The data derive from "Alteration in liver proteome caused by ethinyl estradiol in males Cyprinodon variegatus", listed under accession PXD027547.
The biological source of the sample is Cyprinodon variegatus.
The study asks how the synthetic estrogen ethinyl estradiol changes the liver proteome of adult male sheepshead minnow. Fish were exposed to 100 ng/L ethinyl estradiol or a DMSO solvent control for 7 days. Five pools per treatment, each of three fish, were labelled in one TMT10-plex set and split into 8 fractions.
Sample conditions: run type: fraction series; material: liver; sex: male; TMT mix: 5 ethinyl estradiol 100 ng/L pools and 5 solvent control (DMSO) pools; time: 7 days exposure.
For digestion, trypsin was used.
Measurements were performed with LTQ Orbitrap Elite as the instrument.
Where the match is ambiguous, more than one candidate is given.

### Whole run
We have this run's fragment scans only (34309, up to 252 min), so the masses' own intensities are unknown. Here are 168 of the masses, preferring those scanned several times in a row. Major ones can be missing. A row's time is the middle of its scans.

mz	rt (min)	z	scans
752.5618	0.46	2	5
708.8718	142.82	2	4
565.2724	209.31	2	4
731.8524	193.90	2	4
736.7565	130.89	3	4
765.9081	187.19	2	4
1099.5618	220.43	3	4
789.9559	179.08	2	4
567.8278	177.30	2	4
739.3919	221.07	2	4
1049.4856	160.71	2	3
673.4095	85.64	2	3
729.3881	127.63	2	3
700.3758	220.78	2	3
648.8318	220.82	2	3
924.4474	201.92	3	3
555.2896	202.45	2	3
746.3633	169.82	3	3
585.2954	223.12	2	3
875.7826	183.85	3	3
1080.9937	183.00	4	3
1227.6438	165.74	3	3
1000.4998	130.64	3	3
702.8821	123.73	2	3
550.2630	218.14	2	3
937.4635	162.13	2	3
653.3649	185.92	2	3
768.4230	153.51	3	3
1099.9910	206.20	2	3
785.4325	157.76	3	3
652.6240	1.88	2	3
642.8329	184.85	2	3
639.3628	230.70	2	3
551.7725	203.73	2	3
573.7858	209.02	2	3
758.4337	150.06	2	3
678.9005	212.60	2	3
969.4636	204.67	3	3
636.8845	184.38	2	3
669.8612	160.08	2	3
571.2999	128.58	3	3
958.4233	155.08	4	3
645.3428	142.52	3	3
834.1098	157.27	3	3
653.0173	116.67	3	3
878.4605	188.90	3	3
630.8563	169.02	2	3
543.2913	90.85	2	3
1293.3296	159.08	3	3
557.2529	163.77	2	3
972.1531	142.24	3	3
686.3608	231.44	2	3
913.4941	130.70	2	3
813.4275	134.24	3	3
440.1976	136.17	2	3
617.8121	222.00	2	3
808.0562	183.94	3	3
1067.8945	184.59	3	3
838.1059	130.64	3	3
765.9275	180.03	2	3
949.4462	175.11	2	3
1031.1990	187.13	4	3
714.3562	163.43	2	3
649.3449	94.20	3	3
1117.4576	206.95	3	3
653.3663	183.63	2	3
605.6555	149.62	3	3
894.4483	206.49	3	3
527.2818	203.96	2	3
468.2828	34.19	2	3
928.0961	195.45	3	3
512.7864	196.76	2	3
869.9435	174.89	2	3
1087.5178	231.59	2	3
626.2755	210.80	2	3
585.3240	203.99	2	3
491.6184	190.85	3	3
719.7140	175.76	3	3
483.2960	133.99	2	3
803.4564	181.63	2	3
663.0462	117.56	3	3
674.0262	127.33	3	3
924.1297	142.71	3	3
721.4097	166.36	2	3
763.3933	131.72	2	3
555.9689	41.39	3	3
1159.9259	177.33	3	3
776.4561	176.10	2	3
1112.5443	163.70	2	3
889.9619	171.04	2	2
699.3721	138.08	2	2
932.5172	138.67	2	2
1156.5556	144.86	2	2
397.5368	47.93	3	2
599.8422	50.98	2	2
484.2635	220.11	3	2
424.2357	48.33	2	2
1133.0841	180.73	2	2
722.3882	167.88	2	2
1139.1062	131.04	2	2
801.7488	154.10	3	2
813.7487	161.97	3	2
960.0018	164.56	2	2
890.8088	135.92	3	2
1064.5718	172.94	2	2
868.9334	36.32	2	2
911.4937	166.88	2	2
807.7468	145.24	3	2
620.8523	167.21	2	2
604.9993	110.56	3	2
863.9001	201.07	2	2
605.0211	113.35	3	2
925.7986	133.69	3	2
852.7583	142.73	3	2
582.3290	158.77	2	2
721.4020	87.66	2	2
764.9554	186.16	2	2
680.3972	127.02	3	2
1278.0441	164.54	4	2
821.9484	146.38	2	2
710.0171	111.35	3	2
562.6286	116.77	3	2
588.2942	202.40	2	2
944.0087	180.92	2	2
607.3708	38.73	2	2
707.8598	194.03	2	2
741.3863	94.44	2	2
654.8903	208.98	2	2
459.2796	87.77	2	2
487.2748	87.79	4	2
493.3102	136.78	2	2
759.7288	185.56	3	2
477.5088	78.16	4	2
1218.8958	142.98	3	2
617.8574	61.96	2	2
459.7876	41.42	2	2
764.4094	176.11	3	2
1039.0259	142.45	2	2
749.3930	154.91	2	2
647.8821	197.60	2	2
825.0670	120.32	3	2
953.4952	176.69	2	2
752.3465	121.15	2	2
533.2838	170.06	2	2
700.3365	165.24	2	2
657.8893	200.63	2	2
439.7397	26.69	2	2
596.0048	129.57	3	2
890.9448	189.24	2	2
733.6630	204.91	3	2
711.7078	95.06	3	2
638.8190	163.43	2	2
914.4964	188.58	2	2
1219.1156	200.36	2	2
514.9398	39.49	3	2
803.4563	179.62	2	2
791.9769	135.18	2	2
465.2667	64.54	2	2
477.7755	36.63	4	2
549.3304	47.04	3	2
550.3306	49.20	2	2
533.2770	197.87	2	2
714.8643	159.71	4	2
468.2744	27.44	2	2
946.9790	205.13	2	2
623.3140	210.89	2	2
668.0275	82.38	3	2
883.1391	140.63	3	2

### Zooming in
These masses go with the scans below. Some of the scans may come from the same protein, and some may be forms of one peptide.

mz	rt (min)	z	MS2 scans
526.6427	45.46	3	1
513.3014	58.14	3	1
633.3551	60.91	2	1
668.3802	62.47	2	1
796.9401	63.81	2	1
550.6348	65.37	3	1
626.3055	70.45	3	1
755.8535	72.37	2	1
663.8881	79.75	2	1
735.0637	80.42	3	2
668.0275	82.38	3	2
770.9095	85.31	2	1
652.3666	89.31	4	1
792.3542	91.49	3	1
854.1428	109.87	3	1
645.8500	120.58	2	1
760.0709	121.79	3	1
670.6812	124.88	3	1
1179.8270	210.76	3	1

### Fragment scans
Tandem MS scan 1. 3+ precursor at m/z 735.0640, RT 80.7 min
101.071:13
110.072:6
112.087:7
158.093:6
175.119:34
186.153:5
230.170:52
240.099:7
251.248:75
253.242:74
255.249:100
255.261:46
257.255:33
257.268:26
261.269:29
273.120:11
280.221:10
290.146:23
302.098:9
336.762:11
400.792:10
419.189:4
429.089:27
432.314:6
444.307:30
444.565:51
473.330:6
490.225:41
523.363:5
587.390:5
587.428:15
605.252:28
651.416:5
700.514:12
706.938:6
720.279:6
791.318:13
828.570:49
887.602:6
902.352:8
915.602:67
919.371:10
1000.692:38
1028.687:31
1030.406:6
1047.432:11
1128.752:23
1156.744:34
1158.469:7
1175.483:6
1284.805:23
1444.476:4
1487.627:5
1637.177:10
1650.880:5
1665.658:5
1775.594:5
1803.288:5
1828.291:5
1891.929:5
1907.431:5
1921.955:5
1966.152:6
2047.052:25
First choice: [TMT6plex]-K[TMT6plex]IQSLQQQADDAEDR (firm, 99%)
From: Tropomyosin 4a (A0A3Q2C9B2)
Marked peaks: [(101.07, "imm. Q"), (112.09, "imm. R-NH3"), (158.09, "y1-NH3"), (175.12, "y1"), (230.17, "intact tag"), (273.12, "y2-NH3"), (290.15, "y2"), (302.10, "ADD internal"), (419.19, "y3"), (490.23, "y4"), (587.43, "b1"), (605.25, "y5"), (700.51, "b2"), (706.94, "b8++"), (720.28, "y6"), (791.32, "y7"), (828.57, "b3"), (887.60, "a4"), (902.35, "y8-NH3"), (915.60, "b4"), (919.37, "y8"), (1000.69, "a5"), (1028.69, "b5"), (1030.41, "y9-NH3"), (1047.43, "y9"), (1128.75, "a6"), (1156.74, "b6"), (1158.47, "y10-NH3"), (1175.48, "y10"), (1284.81, "b7")]

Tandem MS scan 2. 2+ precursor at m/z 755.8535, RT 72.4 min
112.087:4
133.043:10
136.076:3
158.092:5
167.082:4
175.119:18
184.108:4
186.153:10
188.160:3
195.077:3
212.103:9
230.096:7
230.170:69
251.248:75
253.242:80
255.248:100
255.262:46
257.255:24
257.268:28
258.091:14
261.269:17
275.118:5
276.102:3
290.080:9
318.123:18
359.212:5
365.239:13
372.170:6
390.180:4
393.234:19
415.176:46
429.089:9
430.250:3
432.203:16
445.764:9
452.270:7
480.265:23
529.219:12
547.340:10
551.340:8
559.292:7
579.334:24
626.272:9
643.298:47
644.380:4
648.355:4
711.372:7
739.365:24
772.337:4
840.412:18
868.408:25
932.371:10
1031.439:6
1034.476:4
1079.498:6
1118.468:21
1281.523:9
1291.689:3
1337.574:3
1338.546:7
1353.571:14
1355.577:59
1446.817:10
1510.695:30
First choice: [TMT6plex]-YSVC[Carbamidomethyl]EPNPC[Carbamidomethyl]R (firm, 99%)
From: trypsin (A0A3Q2EB49)
Marked peaks: [(112.09, "imm. R-NH3"), (133.04, "imm. C(cam)"), (136.08, "imm. Y"), (158.09, "y1-NH3"), (175.12, "y1"), (230.17, "intact tag"), (318.12, "y2-NH3"), (365.24, "a1"), (393.23, "b1"), (415.18, "y3-NH3"), (432.20, "y3"), (452.27, "a2"), (480.27, "b2"), (529.22, "y4-NH3"), (551.34, "a3"), (579.33, "b3"), (626.27, "y5-NH3"), (643.30, "y5"), (711.37, "a4"), (739.37, "b4"), (772.34, "y6"), (840.41, "a5"), (868.41, "b5"), (932.37, "y7"), (1031.44, "y8"), (1079.50, "b7"), (1118.47, "y9"), (1510.70, "prec")]

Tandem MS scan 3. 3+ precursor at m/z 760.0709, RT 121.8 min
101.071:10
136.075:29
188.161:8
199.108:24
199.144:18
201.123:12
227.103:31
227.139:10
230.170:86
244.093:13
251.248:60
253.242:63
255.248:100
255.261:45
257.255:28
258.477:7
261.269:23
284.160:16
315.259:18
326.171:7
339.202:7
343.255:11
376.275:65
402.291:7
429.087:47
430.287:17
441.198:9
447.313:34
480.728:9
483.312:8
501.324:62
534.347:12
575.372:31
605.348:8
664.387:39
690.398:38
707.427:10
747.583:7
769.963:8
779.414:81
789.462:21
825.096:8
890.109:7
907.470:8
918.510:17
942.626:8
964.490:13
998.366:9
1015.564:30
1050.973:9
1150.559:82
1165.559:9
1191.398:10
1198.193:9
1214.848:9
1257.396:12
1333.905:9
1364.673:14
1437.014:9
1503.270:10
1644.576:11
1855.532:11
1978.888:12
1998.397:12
First choice: [TMT6plex]-ISAYDQGADLPEVDQAK[TMT6plex] (firm, 99%)
From: Phospholipase A2, group XIIB (A0A3Q2CKG5)
Marked peaks: [(101.07, "imm. Q"), (136.08, "imm. Y"), (199.11, "PE-CO internal"), (227.10, "PE internal"), (230.17, "intact tag"), (244.09, "DQ internal"), (315.26, "a1"), (326.17, "DLP internal"), (343.26, "b1"), (376.28, "y1"), (402.29, "a2"), (430.29, "b2"), (441.20, "PEVD internal"), (447.31, "y2"), (483.31, "b3-H2O"), (501.32, "b3"), (575.37, "y3"), (664.39, "b4"), (690.40, "y4"), (779.41, "b5"), (789.46, "y5"), (907.47, "b6"), (918.51, "y6"), (964.49, "b7"), (1015.56, "y7"), (1150.56, "b9")]

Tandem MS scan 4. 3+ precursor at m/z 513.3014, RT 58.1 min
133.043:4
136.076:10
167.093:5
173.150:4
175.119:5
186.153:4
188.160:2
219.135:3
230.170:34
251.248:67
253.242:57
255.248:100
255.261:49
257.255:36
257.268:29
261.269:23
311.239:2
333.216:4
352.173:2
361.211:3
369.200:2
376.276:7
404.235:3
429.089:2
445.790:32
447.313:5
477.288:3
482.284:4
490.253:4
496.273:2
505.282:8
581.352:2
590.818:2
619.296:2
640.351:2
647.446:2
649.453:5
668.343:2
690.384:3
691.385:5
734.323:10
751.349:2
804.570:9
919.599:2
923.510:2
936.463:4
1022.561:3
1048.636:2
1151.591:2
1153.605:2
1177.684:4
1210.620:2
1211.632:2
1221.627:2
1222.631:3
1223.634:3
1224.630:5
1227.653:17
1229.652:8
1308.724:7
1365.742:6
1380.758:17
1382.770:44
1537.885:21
First choice: [TMT6plex]-MEEDK[TMT6plex]AK[TMT6plex] (good, 90%)
From: Heat shock protein 90, alpha (cytosolic), class B member 1 (A0A3Q2DPU2)
Marked peaks: [(230.17, "intact tag"), (333.22, "a1"), (361.21, "b1"), (376.28, "y1"), (447.31, "y2"), (490.25, "b2"), (619.30, "b3"), (734.32, "b4"), (804.57, "y3"), (919.60, "y4"), (1048.64, "y5"), (1177.68, "y6"), (1537.89, "prec")]

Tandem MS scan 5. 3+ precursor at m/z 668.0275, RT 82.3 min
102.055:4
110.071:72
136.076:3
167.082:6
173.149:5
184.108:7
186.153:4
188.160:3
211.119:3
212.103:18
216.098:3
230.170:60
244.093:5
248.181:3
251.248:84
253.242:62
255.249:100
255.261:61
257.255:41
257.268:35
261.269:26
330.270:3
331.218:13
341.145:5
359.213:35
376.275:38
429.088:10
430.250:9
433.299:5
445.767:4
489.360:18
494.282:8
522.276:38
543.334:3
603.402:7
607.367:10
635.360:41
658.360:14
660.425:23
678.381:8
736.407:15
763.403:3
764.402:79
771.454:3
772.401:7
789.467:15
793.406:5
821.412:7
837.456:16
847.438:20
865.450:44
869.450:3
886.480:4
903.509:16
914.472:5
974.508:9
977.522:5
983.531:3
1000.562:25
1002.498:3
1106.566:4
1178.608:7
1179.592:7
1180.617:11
First choice: [TMT6plex]-EYLETHPNEGNLK[TMT6plex] (firm, 99%)
From: Gap junction protein (A0A3Q2DI72)
Marked peaks: [(102.06, "imm. E"), (110.07, "imm. H"), (136.08, "imm. Y"), (184.11, "PN-CO internal"), (212.10, "PN internal"), (216.10, "NE-CO internal"), (230.17, "intact tag"), (244.09, "NE internal"), (331.22, "a1"), (341.15, "PNE internal"), (359.21, "b1"), (376.28, "y1"), (489.36, "y2"), (494.28, "a2"), (522.28, "b2"), (603.40, "y3"), (607.37, "a3"), (635.36, "b3"), (660.43, "y4"), (736.41, "a4"), (764.40, "b4"), (771.45, "y5-H2O"), (789.47, "y5"), (837.46, "a5"), (847.44, "b5-H2O"), (865.45, "b5"), (886.48, "y6-NH3"), (903.51, "y6"), (983.53, "y7-NH3"), (1000.56, "y7")]

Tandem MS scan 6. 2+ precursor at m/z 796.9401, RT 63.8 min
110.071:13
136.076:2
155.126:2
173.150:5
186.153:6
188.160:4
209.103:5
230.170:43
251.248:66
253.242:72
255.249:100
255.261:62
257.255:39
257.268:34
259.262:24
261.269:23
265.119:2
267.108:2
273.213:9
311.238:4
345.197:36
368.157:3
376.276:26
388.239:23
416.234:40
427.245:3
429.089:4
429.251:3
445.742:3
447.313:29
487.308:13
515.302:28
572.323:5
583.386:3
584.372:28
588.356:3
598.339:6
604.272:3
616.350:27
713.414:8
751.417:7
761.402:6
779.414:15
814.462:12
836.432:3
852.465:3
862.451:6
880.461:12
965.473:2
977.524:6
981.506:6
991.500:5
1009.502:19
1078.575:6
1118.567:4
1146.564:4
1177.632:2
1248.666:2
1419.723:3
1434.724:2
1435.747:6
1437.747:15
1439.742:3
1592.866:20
First choice: [TMT6plex]-DAVTYTEHAK[TMT6plex] (firm, 99%)
From: Histone H4 (A0A3Q2CYS5)
Marked peaks: [(110.07, "imm. H"), (136.08, "imm. Y"), (230.17, "intact tag"), (345.20, "b1"), (368.16, "TEH internal"), (376.28, "y1"), (388.24, "a2"), (416.23, "b2"), (447.31, "y2"), (487.31, "a3"), (515.30, "b3"), (584.37, "y3"), (588.36, "a4"), (598.34, "b4-H2O"), (616.35, "b4"), (713.41, "y4"), (751.42, "a5"), (761.40, "b5-H2O"), (779.41, "b5"), (814.46, "y5"), (852.47, "a6"), (862.45, "b6-H2O"), (880.46, "b6"), (977.52, "y6"), (981.51, "a7"), (991.50, "b7-H2O"), (1009.50, "b7"), (1078.58, "y7"), (1118.57, "a8"), (1146.56, "b8"), (1177.63, "y8"), (1592.87, "prec")]

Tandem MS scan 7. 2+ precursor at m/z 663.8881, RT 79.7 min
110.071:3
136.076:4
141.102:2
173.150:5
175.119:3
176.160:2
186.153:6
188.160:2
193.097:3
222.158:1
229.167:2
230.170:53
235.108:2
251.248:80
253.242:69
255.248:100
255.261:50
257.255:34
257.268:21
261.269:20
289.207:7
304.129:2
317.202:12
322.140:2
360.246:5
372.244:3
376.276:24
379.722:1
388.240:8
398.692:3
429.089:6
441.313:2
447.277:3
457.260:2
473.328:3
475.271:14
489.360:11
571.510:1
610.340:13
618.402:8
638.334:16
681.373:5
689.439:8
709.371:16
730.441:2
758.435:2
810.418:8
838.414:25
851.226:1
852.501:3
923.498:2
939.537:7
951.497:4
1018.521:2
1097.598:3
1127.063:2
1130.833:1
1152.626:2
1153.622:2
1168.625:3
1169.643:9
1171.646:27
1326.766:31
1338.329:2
First choice: [TMT6plex]-SASYAEIK[TMT6plex] (firm, 99%)
From: Glyceraldehyde-3-phosphate dehydrogenase (A0A3Q2CDY5)
Marked peaks: [(136.08, "imm. Y"), (230.17, "intact tag"), (289.21, "a1"), (304.13, "ASY-H2O internal"), (317.20, "b1"), (322.14, "ASY internal"), (360.25, "a2"), (376.28, "y1"), (388.24, "b2"), (447.28, "a3"), (457.26, "b3-H2O"), (475.27, "b3"), (489.36, "y2"), (610.34, "a4"), (618.40, "y3"), (638.33, "b4"), (681.37, "a5"), (689.44, "y4"), (709.37, "b5"), (810.42, "a6"), (838.41, "b6"), (852.50, "y5"), (923.50, "a7"), (939.54, "y6"), (951.50, "b7"), (1326.77, "prec")]

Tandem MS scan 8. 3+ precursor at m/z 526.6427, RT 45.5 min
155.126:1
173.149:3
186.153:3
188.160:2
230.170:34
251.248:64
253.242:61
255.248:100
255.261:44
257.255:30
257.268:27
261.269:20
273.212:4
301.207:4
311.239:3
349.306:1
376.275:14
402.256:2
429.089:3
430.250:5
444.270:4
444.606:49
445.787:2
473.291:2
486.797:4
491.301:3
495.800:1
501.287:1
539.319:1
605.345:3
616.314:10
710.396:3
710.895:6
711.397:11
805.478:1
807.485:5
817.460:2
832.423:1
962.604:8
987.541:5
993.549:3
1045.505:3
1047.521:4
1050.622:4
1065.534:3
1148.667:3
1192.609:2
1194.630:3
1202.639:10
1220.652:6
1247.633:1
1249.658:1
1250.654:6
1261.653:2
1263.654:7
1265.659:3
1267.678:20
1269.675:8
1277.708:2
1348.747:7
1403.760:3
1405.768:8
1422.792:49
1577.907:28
First choice: [TMT6plex]-AEADK[TMT6plex]NDK[TMT6plex] (good, 90%)
From: Heat shock protein 90, alpha (cytosolic), class B member 1 (A0A3Q2DPU2)
Marked peaks: [(230.17, "intact tag"), (273.21, "a1"), (301.21, "b1"), (376.28, "y1"), (402.26, "a2"), (430.25, "b2"), (473.29, "a3"), (491.30, "y2"), (501.29, "b3"), (539.32, "y5++"), (605.35, "y3"), (616.31, "b4"), (962.60, "y4"), (1148.67, "y6"), (1202.64, "b7"), (1277.71, "y7"), (1577.91, "prec")]

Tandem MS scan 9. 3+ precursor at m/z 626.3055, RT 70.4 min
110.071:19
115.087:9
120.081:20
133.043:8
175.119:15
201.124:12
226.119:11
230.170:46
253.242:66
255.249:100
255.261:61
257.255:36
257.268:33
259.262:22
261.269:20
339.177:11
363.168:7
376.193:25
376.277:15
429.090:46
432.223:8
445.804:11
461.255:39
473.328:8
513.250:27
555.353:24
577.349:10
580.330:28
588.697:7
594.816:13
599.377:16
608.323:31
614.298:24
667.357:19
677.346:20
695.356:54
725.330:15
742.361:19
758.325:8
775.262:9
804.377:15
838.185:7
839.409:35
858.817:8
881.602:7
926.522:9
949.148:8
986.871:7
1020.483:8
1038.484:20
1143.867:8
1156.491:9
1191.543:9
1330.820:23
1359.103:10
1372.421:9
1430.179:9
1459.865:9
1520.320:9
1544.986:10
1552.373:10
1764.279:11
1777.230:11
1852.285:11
First choice: [TMT6plex]-SSGFSLDDPQTHSNR (firm, 99%)
From: Heat shock protein 90, alpha (cytosolic), class B member 1 (A0A3Q2DPU2)
Marked peaks: [(110.07, "imm. H"), (120.08, "imm. F"), (175.12, "y1"), (230.17, "intact tag"), (363.17, "y6-NH3++"), (376.19, "y3"), (461.26, "b3"), (513.25, "y4"), (580.33, "a4"), (608.32, "b4"), (614.30, "y5"), (667.36, "a5"), (677.35, "b5-H2O"), (695.36, "b5"), (725.33, "y6-NH3"), (742.36, "y6"), (839.41, "y7"), (1020.48, "b8-H2O"), (1038.48, "b8")]

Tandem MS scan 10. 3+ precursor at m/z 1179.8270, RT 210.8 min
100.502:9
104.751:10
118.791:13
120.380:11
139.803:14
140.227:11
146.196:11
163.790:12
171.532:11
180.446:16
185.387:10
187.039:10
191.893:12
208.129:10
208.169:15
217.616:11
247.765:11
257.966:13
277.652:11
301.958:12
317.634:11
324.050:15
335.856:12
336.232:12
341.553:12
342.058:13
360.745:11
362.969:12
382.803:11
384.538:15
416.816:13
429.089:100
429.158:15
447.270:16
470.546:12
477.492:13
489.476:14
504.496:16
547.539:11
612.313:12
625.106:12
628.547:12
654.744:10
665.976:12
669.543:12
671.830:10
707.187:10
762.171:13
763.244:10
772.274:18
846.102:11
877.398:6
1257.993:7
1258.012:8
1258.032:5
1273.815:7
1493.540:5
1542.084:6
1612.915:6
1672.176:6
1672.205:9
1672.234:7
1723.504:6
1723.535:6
First choice: unassigned

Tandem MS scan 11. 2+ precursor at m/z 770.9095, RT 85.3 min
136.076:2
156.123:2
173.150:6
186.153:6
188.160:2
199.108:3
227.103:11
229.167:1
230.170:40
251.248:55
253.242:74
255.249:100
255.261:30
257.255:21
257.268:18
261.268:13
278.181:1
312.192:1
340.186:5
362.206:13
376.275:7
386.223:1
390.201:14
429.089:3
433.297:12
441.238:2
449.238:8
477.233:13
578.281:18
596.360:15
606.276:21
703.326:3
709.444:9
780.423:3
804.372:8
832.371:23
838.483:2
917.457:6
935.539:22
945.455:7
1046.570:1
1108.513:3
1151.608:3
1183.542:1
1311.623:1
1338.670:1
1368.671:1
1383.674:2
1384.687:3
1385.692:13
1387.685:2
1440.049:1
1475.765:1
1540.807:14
First choice: [TMT6plex]-C[Carbamidomethyl]SEPEIYGK[TMT6plex] (firm, 99%)
From: trypsin (A0A3Q2EB49)
Marked peaks: [(136.08, "imm. Y"), (230.17, "intact tag"), (340.19, "PEI internal"), (362.21, "a1"), (376.28, "y1"), (390.20, "b1"), (433.30, "y2"), (449.24, "a2"), (477.23, "b2"), (578.28, "a3"), (596.36, "y3"), (606.28, "b3"), (703.33, "b4"), (709.44, "y4"), (804.37, "a5"), (832.37, "b5"), (838.48, "y5"), (917.46, "a6"), (935.54, "y6"), (945.46, "b6"), (1046.57, "y7-H2O"), (1108.51, "b7"), (1151.61, "y8"), (1540.81, "prec")]

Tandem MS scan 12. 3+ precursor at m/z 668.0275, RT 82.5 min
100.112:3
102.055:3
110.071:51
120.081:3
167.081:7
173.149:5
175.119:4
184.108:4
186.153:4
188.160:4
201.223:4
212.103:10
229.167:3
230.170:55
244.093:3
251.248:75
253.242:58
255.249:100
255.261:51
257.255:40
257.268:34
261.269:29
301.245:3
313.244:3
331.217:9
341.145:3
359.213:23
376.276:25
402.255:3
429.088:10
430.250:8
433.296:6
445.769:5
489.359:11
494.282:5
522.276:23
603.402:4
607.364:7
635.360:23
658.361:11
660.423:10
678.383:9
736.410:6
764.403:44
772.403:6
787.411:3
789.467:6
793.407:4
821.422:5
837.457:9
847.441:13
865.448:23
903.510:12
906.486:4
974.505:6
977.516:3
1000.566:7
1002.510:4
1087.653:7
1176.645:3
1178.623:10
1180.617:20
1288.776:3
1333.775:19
Same precursor as scan 5 and at about the same time. Shared peaks include that scan's b5, y1, y2, y3, y4, y5, y6 and y7.
First choice: [TMT6plex]-EYLETHPNEGNLK[TMT6plex] (firm, 99%)
From: Gap junction protein (A0A3Q2DI72)
Marked peaks: [(102.06, "imm. E"), (110.07, "imm. H"), (230.17, "intact tag"), (331.22, "a1"), (341.15, "PNE internal"), (359.21, "b1"), (376.28, "y1"), (489.36, "y2"), (494.28, "a2"), (522.28, "b2"), (603.40, "y3"), (607.36, "a3"), (635.36, "b3"), (660.42, "y4"), (736.41, "a4"), (764.40, "b4"), (789.47, "y5"), (837.46, "a5"), (847.44, "b5-H2O"), (865.45, "b5"), (903.51, "y6"), (1000.57, "y7"), (1002.51, "b6")]

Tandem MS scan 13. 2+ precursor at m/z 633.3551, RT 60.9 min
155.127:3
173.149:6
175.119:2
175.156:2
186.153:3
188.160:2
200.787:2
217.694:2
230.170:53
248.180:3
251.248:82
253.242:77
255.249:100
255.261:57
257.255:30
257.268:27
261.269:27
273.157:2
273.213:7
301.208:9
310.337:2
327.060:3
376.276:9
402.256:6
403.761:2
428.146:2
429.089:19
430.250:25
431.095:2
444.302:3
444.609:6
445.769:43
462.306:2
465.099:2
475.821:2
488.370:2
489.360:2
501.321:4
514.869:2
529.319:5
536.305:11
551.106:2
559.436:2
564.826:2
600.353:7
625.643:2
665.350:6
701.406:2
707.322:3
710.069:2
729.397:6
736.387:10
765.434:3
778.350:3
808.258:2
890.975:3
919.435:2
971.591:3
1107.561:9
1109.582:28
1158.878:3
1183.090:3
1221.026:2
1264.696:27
First choice: [TMT6plex]-AEVAEC[Carbamidomethyl]K[TMT6plex] isolated at M+1 (fair, 80%)
From: Tropomyosin 4a (A0A3Q2C9B2), if the peptide is right
Marked peaks: [(230.17, "intact tag"), (273.21, "a1"), (301.21, "b1"), (376.28, "y1"), (402.26, "a2"), (430.25, "b2"), (501.32, "a3"), (529.32, "b3"), (536.31, "y2"), (600.35, "b4"), (665.35, "y3"), (701.41, "a5"), (729.40, "b5"), (736.39, "y4"), (1264.70, "prec")]

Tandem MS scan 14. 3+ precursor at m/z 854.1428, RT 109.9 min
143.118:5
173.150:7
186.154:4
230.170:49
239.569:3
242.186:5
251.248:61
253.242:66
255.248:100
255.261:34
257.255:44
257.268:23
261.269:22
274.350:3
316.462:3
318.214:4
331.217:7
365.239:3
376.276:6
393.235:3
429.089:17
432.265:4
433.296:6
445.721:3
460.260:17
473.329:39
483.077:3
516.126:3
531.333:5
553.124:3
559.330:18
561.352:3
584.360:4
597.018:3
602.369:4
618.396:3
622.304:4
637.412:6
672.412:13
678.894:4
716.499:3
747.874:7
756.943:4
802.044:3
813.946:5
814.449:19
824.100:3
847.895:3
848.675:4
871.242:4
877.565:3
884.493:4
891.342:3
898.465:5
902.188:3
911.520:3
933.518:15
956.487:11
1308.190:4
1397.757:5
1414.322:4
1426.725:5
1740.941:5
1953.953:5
First choice: [TMT6plex]-TEVLPDK[TMT6plex]DGVDPYAEPK[TMT6plex] (firm, 99%)
From: ethanolamine-phosphate cytidylyltransferase (A0A3Q2E299)
Marked peaks: [(230.17, "intact tag"), (331.22, "b1"), (376.28, "y1"), (432.27, "a2"), (460.26, "b2"), (473.33, "y2"), (531.33, "a3"), (559.33, "b3"), (584.36, "y3-H2O"), (602.37, "y3"), (672.41, "b4"), (678.89, "b8++"), (756.94, "b10++"), (814.45, "b11++"), (884.49, "b6"), (933.52, "y6")]

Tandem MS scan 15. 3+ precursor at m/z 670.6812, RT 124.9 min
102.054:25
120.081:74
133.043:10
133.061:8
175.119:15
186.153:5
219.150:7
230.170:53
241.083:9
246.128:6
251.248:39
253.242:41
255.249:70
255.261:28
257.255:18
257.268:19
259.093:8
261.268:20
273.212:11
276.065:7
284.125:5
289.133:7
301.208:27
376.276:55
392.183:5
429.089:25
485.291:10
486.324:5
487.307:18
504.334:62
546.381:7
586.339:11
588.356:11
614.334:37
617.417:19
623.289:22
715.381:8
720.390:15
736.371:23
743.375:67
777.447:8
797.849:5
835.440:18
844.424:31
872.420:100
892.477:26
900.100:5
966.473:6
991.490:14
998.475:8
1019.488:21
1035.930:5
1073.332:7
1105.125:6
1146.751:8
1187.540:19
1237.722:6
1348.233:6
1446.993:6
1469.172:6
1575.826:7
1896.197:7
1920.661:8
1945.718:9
First choice: [TMT6plex]-APSEEEFVDC[Carbamidomethyl]LQK[TMT6plex] (firm, 99%)
From: Epidermal growth factor receptor kinase substrate 8-like protein 1 (A0A3Q2DGX3)
Marked peaks: [(102.05, "imm. E"), (120.08, "imm. F"), (133.04, "imm. C(cam)"), (230.17, "intact tag"), (241.08, "EE-H2O internal"), (259.09, "EE internal"), (273.21, "a1"), (276.07, "DC[Carbamidomethyl] internal"), (301.21, "b1"), (376.28, "y1"), (485.29, "b3"), (486.32, "y2-H2O"), (487.31, "y2-NH3"), (504.33, "y2"), (586.34, "a4"), (614.33, "b4"), (617.42, "y3"), (715.38, "a5"), (743.38, "b5"), (777.45, "y4"), (844.42, "a6"), (872.42, "b6"), (892.48, "y5"), (991.49, "a7"), (1019.49, "b7")]

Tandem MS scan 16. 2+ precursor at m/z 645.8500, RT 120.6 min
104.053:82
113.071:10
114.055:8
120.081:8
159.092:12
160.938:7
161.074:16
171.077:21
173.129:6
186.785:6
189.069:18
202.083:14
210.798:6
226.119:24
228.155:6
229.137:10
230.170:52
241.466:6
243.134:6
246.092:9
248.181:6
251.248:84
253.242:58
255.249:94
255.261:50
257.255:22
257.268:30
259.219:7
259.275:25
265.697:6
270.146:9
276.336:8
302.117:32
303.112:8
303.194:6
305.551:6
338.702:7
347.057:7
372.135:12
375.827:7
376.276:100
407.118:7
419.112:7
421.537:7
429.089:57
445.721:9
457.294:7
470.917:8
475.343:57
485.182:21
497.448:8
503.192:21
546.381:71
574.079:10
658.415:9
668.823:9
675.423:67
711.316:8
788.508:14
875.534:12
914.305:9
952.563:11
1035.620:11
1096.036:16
First choice: [Acetyl]-AGMNSLEAVK[TMT6plex] (firm, 99%)
From: Tropomyosin 4a (A0A3Q2C9B2)
Marked peaks: [(104.05, "imm. M"), (114.06, "b1"), (171.08, "b2"), (230.17, "intact tag"), (302.12, "b3"), (303.11, "GMN internal"), (376.28, "y1"), (475.34, "y2"), (485.18, "b5-H2O"), (503.19, "b5"), (546.38, "y3"), (675.42, "y4"), (788.51, "y5"), (875.53, "y6")]

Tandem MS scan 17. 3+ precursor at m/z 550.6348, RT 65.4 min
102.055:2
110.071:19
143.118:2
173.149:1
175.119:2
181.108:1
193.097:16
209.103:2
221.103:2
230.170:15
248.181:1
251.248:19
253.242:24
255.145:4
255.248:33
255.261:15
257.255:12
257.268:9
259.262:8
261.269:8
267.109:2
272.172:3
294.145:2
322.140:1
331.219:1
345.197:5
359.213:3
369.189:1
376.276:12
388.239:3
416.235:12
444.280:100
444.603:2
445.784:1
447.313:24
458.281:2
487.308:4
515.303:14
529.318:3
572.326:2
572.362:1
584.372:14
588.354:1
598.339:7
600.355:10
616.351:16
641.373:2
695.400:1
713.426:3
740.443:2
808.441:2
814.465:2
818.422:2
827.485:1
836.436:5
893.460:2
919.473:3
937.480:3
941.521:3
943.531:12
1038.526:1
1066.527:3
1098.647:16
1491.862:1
First choice: no peptide assigned

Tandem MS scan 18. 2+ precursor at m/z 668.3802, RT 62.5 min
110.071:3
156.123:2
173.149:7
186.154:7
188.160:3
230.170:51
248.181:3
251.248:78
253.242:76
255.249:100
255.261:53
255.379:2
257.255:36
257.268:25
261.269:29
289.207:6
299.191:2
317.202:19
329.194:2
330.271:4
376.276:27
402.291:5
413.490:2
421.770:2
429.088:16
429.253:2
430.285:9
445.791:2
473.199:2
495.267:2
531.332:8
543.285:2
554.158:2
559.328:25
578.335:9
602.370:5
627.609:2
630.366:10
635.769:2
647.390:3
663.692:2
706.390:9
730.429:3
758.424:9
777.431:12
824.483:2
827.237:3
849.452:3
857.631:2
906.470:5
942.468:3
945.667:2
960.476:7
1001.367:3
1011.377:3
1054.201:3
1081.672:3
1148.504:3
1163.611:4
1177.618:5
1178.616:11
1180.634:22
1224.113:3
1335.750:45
First choice: [TMT6plex]-SLEAQSDK[TMT6plex] (firm, 99%)
From: a variant or close relative of Tropomyosin 4a (A0A3Q2C9B2)
Marked peaks: [(230.17, "intact tag"), (289.21, "a1"), (317.20, "b1"), (376.28, "y1"), (402.29, "a2"), (430.29, "b2"), (531.33, "a3"), (559.33, "b3"), (578.34, "y3"), (602.37, "a4"), (630.37, "b4"), (706.39, "y4"), (730.43, "a5"), (758.42, "b5"), (777.43, "y5"), (906.47, "y6"), (942.47, "b7-H2O"), (960.48, "b7"), (1335.75, "prec")]

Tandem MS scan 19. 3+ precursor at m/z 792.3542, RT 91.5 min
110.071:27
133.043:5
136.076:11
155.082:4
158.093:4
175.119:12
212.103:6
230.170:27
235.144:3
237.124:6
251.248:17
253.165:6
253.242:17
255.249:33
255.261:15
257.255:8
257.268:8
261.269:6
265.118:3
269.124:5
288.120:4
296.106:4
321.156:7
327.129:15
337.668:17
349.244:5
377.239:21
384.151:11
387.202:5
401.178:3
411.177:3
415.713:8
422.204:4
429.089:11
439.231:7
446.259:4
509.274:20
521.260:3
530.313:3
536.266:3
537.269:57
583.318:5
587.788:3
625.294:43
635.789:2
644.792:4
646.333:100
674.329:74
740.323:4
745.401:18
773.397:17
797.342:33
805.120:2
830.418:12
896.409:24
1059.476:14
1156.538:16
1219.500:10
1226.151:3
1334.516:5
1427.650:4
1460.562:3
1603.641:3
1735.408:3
First choice: [TMT6plex]-FC[Carbamidomethyl]HVGPNDC[Carbamidomethyl]YVGDGETYR (firm, 99%)
From: trypsin (A0A3Q2EB49)
Marked peaks: [(110.07, "imm. H"), (133.04, "imm. C(cam)"), (136.08, "imm. Y"), (155.08, "GP internal"), (158.09, "y1-NH3"), (175.12, "y1"), (212.10, "PN internal"), (230.17, "intact tag"), (237.12, "TY-CO internal"), (265.12, "TY internal"), (269.12, "GPN internal"), (288.12, "GET internal"), (321.16, "y2-NH3"), (327.13, "PND internal"), (337.67, "b3++"), (349.24, "a1"), (377.24, "b1"), (384.15, "GPND internal"), (387.20, "b4++"), (415.71, "b5++"), (422.20, "y3-NH3"), (439.23, "y3"), (509.27, "a2"), (521.26, "b7++"), (537.27, "b2"), (625.29, "y5"), (646.33, "a3"), (674.33, "b3"), (740.32, "y6"), (745.40, "a4"), (773.40, "b4"), (797.34, "y7"), (830.42, "b5"), (896.41, "y8"), (1059.48, "y9"), (1156.54, "b8"), (1219.50, "y10")]

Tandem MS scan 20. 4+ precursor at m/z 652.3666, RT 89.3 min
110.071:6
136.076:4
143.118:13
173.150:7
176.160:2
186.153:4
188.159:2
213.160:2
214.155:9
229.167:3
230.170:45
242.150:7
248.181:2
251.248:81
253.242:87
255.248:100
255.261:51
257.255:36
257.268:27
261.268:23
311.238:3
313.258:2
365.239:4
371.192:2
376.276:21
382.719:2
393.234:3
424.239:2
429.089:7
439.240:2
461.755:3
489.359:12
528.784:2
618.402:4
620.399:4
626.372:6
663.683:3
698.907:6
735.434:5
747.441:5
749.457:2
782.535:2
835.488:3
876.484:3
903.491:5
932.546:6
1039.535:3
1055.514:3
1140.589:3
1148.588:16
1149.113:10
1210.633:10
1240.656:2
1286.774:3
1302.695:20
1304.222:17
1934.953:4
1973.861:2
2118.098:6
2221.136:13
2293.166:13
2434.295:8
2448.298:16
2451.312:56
First choice: [TMT6plex]-YSEK[TMT6plex]EDK[TMT6plex]YEEEIK[TMT6plex] (good, 90%)
From: Tropomyosin 4a (A0A3Q2C9B2)
Marked peaks: [(136.08, "imm. Y"), (230.17, "intact tag"), (365.24, "a1"), (376.28, "y1"), (393.23, "b1"), (489.36, "y2"), (618.40, "y3"), (663.68, "b10+++"), (698.91, "y7++"), (747.44, "y4"), (876.48, "y5"), (1039.54, "y6"), (1210.63, "b6"), (2118.10, "b11")]

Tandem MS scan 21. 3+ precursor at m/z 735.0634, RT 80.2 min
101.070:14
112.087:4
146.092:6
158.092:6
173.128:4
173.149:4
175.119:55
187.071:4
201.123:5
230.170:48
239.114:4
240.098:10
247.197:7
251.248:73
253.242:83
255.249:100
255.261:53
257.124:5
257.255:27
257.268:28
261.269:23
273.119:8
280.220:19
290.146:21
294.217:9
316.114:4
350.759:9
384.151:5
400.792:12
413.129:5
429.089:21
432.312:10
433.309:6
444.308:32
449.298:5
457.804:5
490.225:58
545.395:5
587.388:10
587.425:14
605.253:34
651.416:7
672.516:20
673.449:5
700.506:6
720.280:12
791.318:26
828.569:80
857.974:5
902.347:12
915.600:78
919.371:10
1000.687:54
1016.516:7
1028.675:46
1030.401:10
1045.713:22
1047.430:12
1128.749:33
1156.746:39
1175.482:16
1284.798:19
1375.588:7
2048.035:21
Same precursor as scan 1. The peaks in common include that scan's y2, y4, y5, y6, y7, y8, y9 and y10.
First choice: [TMT6plex]-K[TMT6plex]IQSLQQQADDAEDR (firm, 99%)
From: Tropomyosin 4a (A0A3Q2C9B2)
Marked peaks: [(101.07, "imm. Q"), (112.09, "imm. R-NH3"), (158.09, "y1-NH3"), (173.13, "SL-CO internal"), (175.12, "y1"), (187.07, "AD internal"), (201.12, "SL internal"), (230.17, "intact tag"), (257.12, "QQ internal"), (273.12, "y2-NH3"), (290.15, "y2"), (294.22, "b1++"), (316.11, "DAE internal"), (350.76, "b2++"), (449.30, "b4-H2O++"), (490.23, "y4"), (587.43, "b1"), (605.25, "y5"), (672.52, "a2"), (700.51, "b2"), (720.28, "y6"), (791.32, "y7"), (828.57, "b3"), (902.35, "y8-NH3"), (915.60, "b4"), (919.37, "y8"), (1000.69, "a5"), (1028.68, "b5"), (1030.40, "y9-NH3"), (1047.43, "y9"), (1128.75, "a6"), (1156.75, "b6"), (1175.48, "y10"), (1284.80, "b7"), (1375.59, "y12")]

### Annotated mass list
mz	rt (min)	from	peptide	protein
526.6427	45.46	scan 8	[TMT6plex]-AEADK[TMT6plex]NDK[TMT6plex]	Heat shock protein 90, alpha (cytosolic), class B member 1 (A0A3Q2DPU2)
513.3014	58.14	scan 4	[TMT6plex]-MEEDK[TMT6plex]AK[TMT6plex]	Heat shock protein 90, alpha (cytosolic), class B member 1 (A0A3Q2DPU2)
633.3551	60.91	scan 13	[TMT6plex]-AEVAEC[Carbamidomethyl]K[TMT6plex] isolated at M+1 (uncertain)	Tropomyosin 4a (A0A3Q2C9B2), if the peptide is right
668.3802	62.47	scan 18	[TMT6plex]-SLEAQSDK[TMT6plex]	a variant or close relative of Tropomyosin 4a (A0A3Q2C9B2)
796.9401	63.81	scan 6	[TMT6plex]-DAVTYTEHAK[TMT6plex]	Histone H4 (A0A3Q2CYS5)
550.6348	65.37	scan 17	unassigned	-
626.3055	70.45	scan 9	[TMT6plex]-SSGFSLDDPQTHSNR	Heat shock protein 90, alpha (cytosolic), class B member 1 (A0A3Q2DPU2)
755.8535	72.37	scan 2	[TMT6plex]-YSVC[Carbamidomethyl]EPNPC[Carbamidomethyl]R	trypsin (A0A3Q2EB49)
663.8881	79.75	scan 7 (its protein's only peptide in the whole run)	[TMT6plex]-SASYAEIK[TMT6plex]	Glyceraldehyde-3-phosphate dehydrogenase (A0A3Q2CDY5) (rests on one peptide)
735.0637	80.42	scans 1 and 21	[TMT6plex]-K[TMT6plex]IQSLQQQADDAEDR	Tropomyosin 4a (A0A3Q2C9B2)
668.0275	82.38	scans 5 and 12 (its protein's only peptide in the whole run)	[TMT6plex]-EYLETHPNEGNLK[TMT6plex]	Gap junction protein (A0A3Q2DI72) (rests on one peptide)
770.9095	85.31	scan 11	[TMT6plex]-C[Carbamidomethyl]SEPEIYGK[TMT6plex]	trypsin (A0A3Q2EB49)
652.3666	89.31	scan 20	[TMT6plex]-YSEK[TMT6plex]EDK[TMT6plex]YEEEIK[TMT6plex]	Tropomyosin 4a (A0A3Q2C9B2)
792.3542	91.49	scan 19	[TMT6plex]-FC[Carbamidomethyl]HVGPNDC[Carbamidomethyl]YVGDGETYR	trypsin (A0A3Q2EB49)
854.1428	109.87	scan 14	[TMT6plex]-TEVLPDK[TMT6plex]DGVDPYAEPK[TMT6plex]	ethanolamine-phosphate cytidylyltransferase (A0A3Q2E299)
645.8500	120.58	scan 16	[Acetyl]-AGMNSLEAVK[TMT6plex]	Tropomyosin 4a (A0A3Q2C9B2)
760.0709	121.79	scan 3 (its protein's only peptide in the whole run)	[TMT6plex]-ISAYDQGADLPEVDQAK[TMT6plex]	Phospholipase A2, group XIIB (A0A3Q2CKG5) (rests on one peptide)
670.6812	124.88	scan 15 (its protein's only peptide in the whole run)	[TMT6plex]-APSEEEFVDC[Carbamidomethyl]LQK[TMT6plex]	Epidermal growth factor receptor kinase substrate 8-like protein 1 (A0A3Q2DGX3) (rests on one peptide)
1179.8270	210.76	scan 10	unassigned	-

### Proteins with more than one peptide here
- Scans 1, 16, 18, 20 and 21: 4 peptides of Tropomyosin 4a (A0A3Q2C9B2) or of its close relatives. Scan 13 may belong here too.
- Scans 2, 11 and 19: 3 peptides of trypsin (A0A3Q2EB49). These scans cover residues 208-217, 241-258 and 560-568 of its 642 residues.
- Scans 4, 8 and 9: 3 peptides of Heat shock protein 90, alpha (cytosolic), class B member 1 (A0A3Q2DPU2). These scans cover residues 552-558, 641-648 and 664-678 of its 724 residues.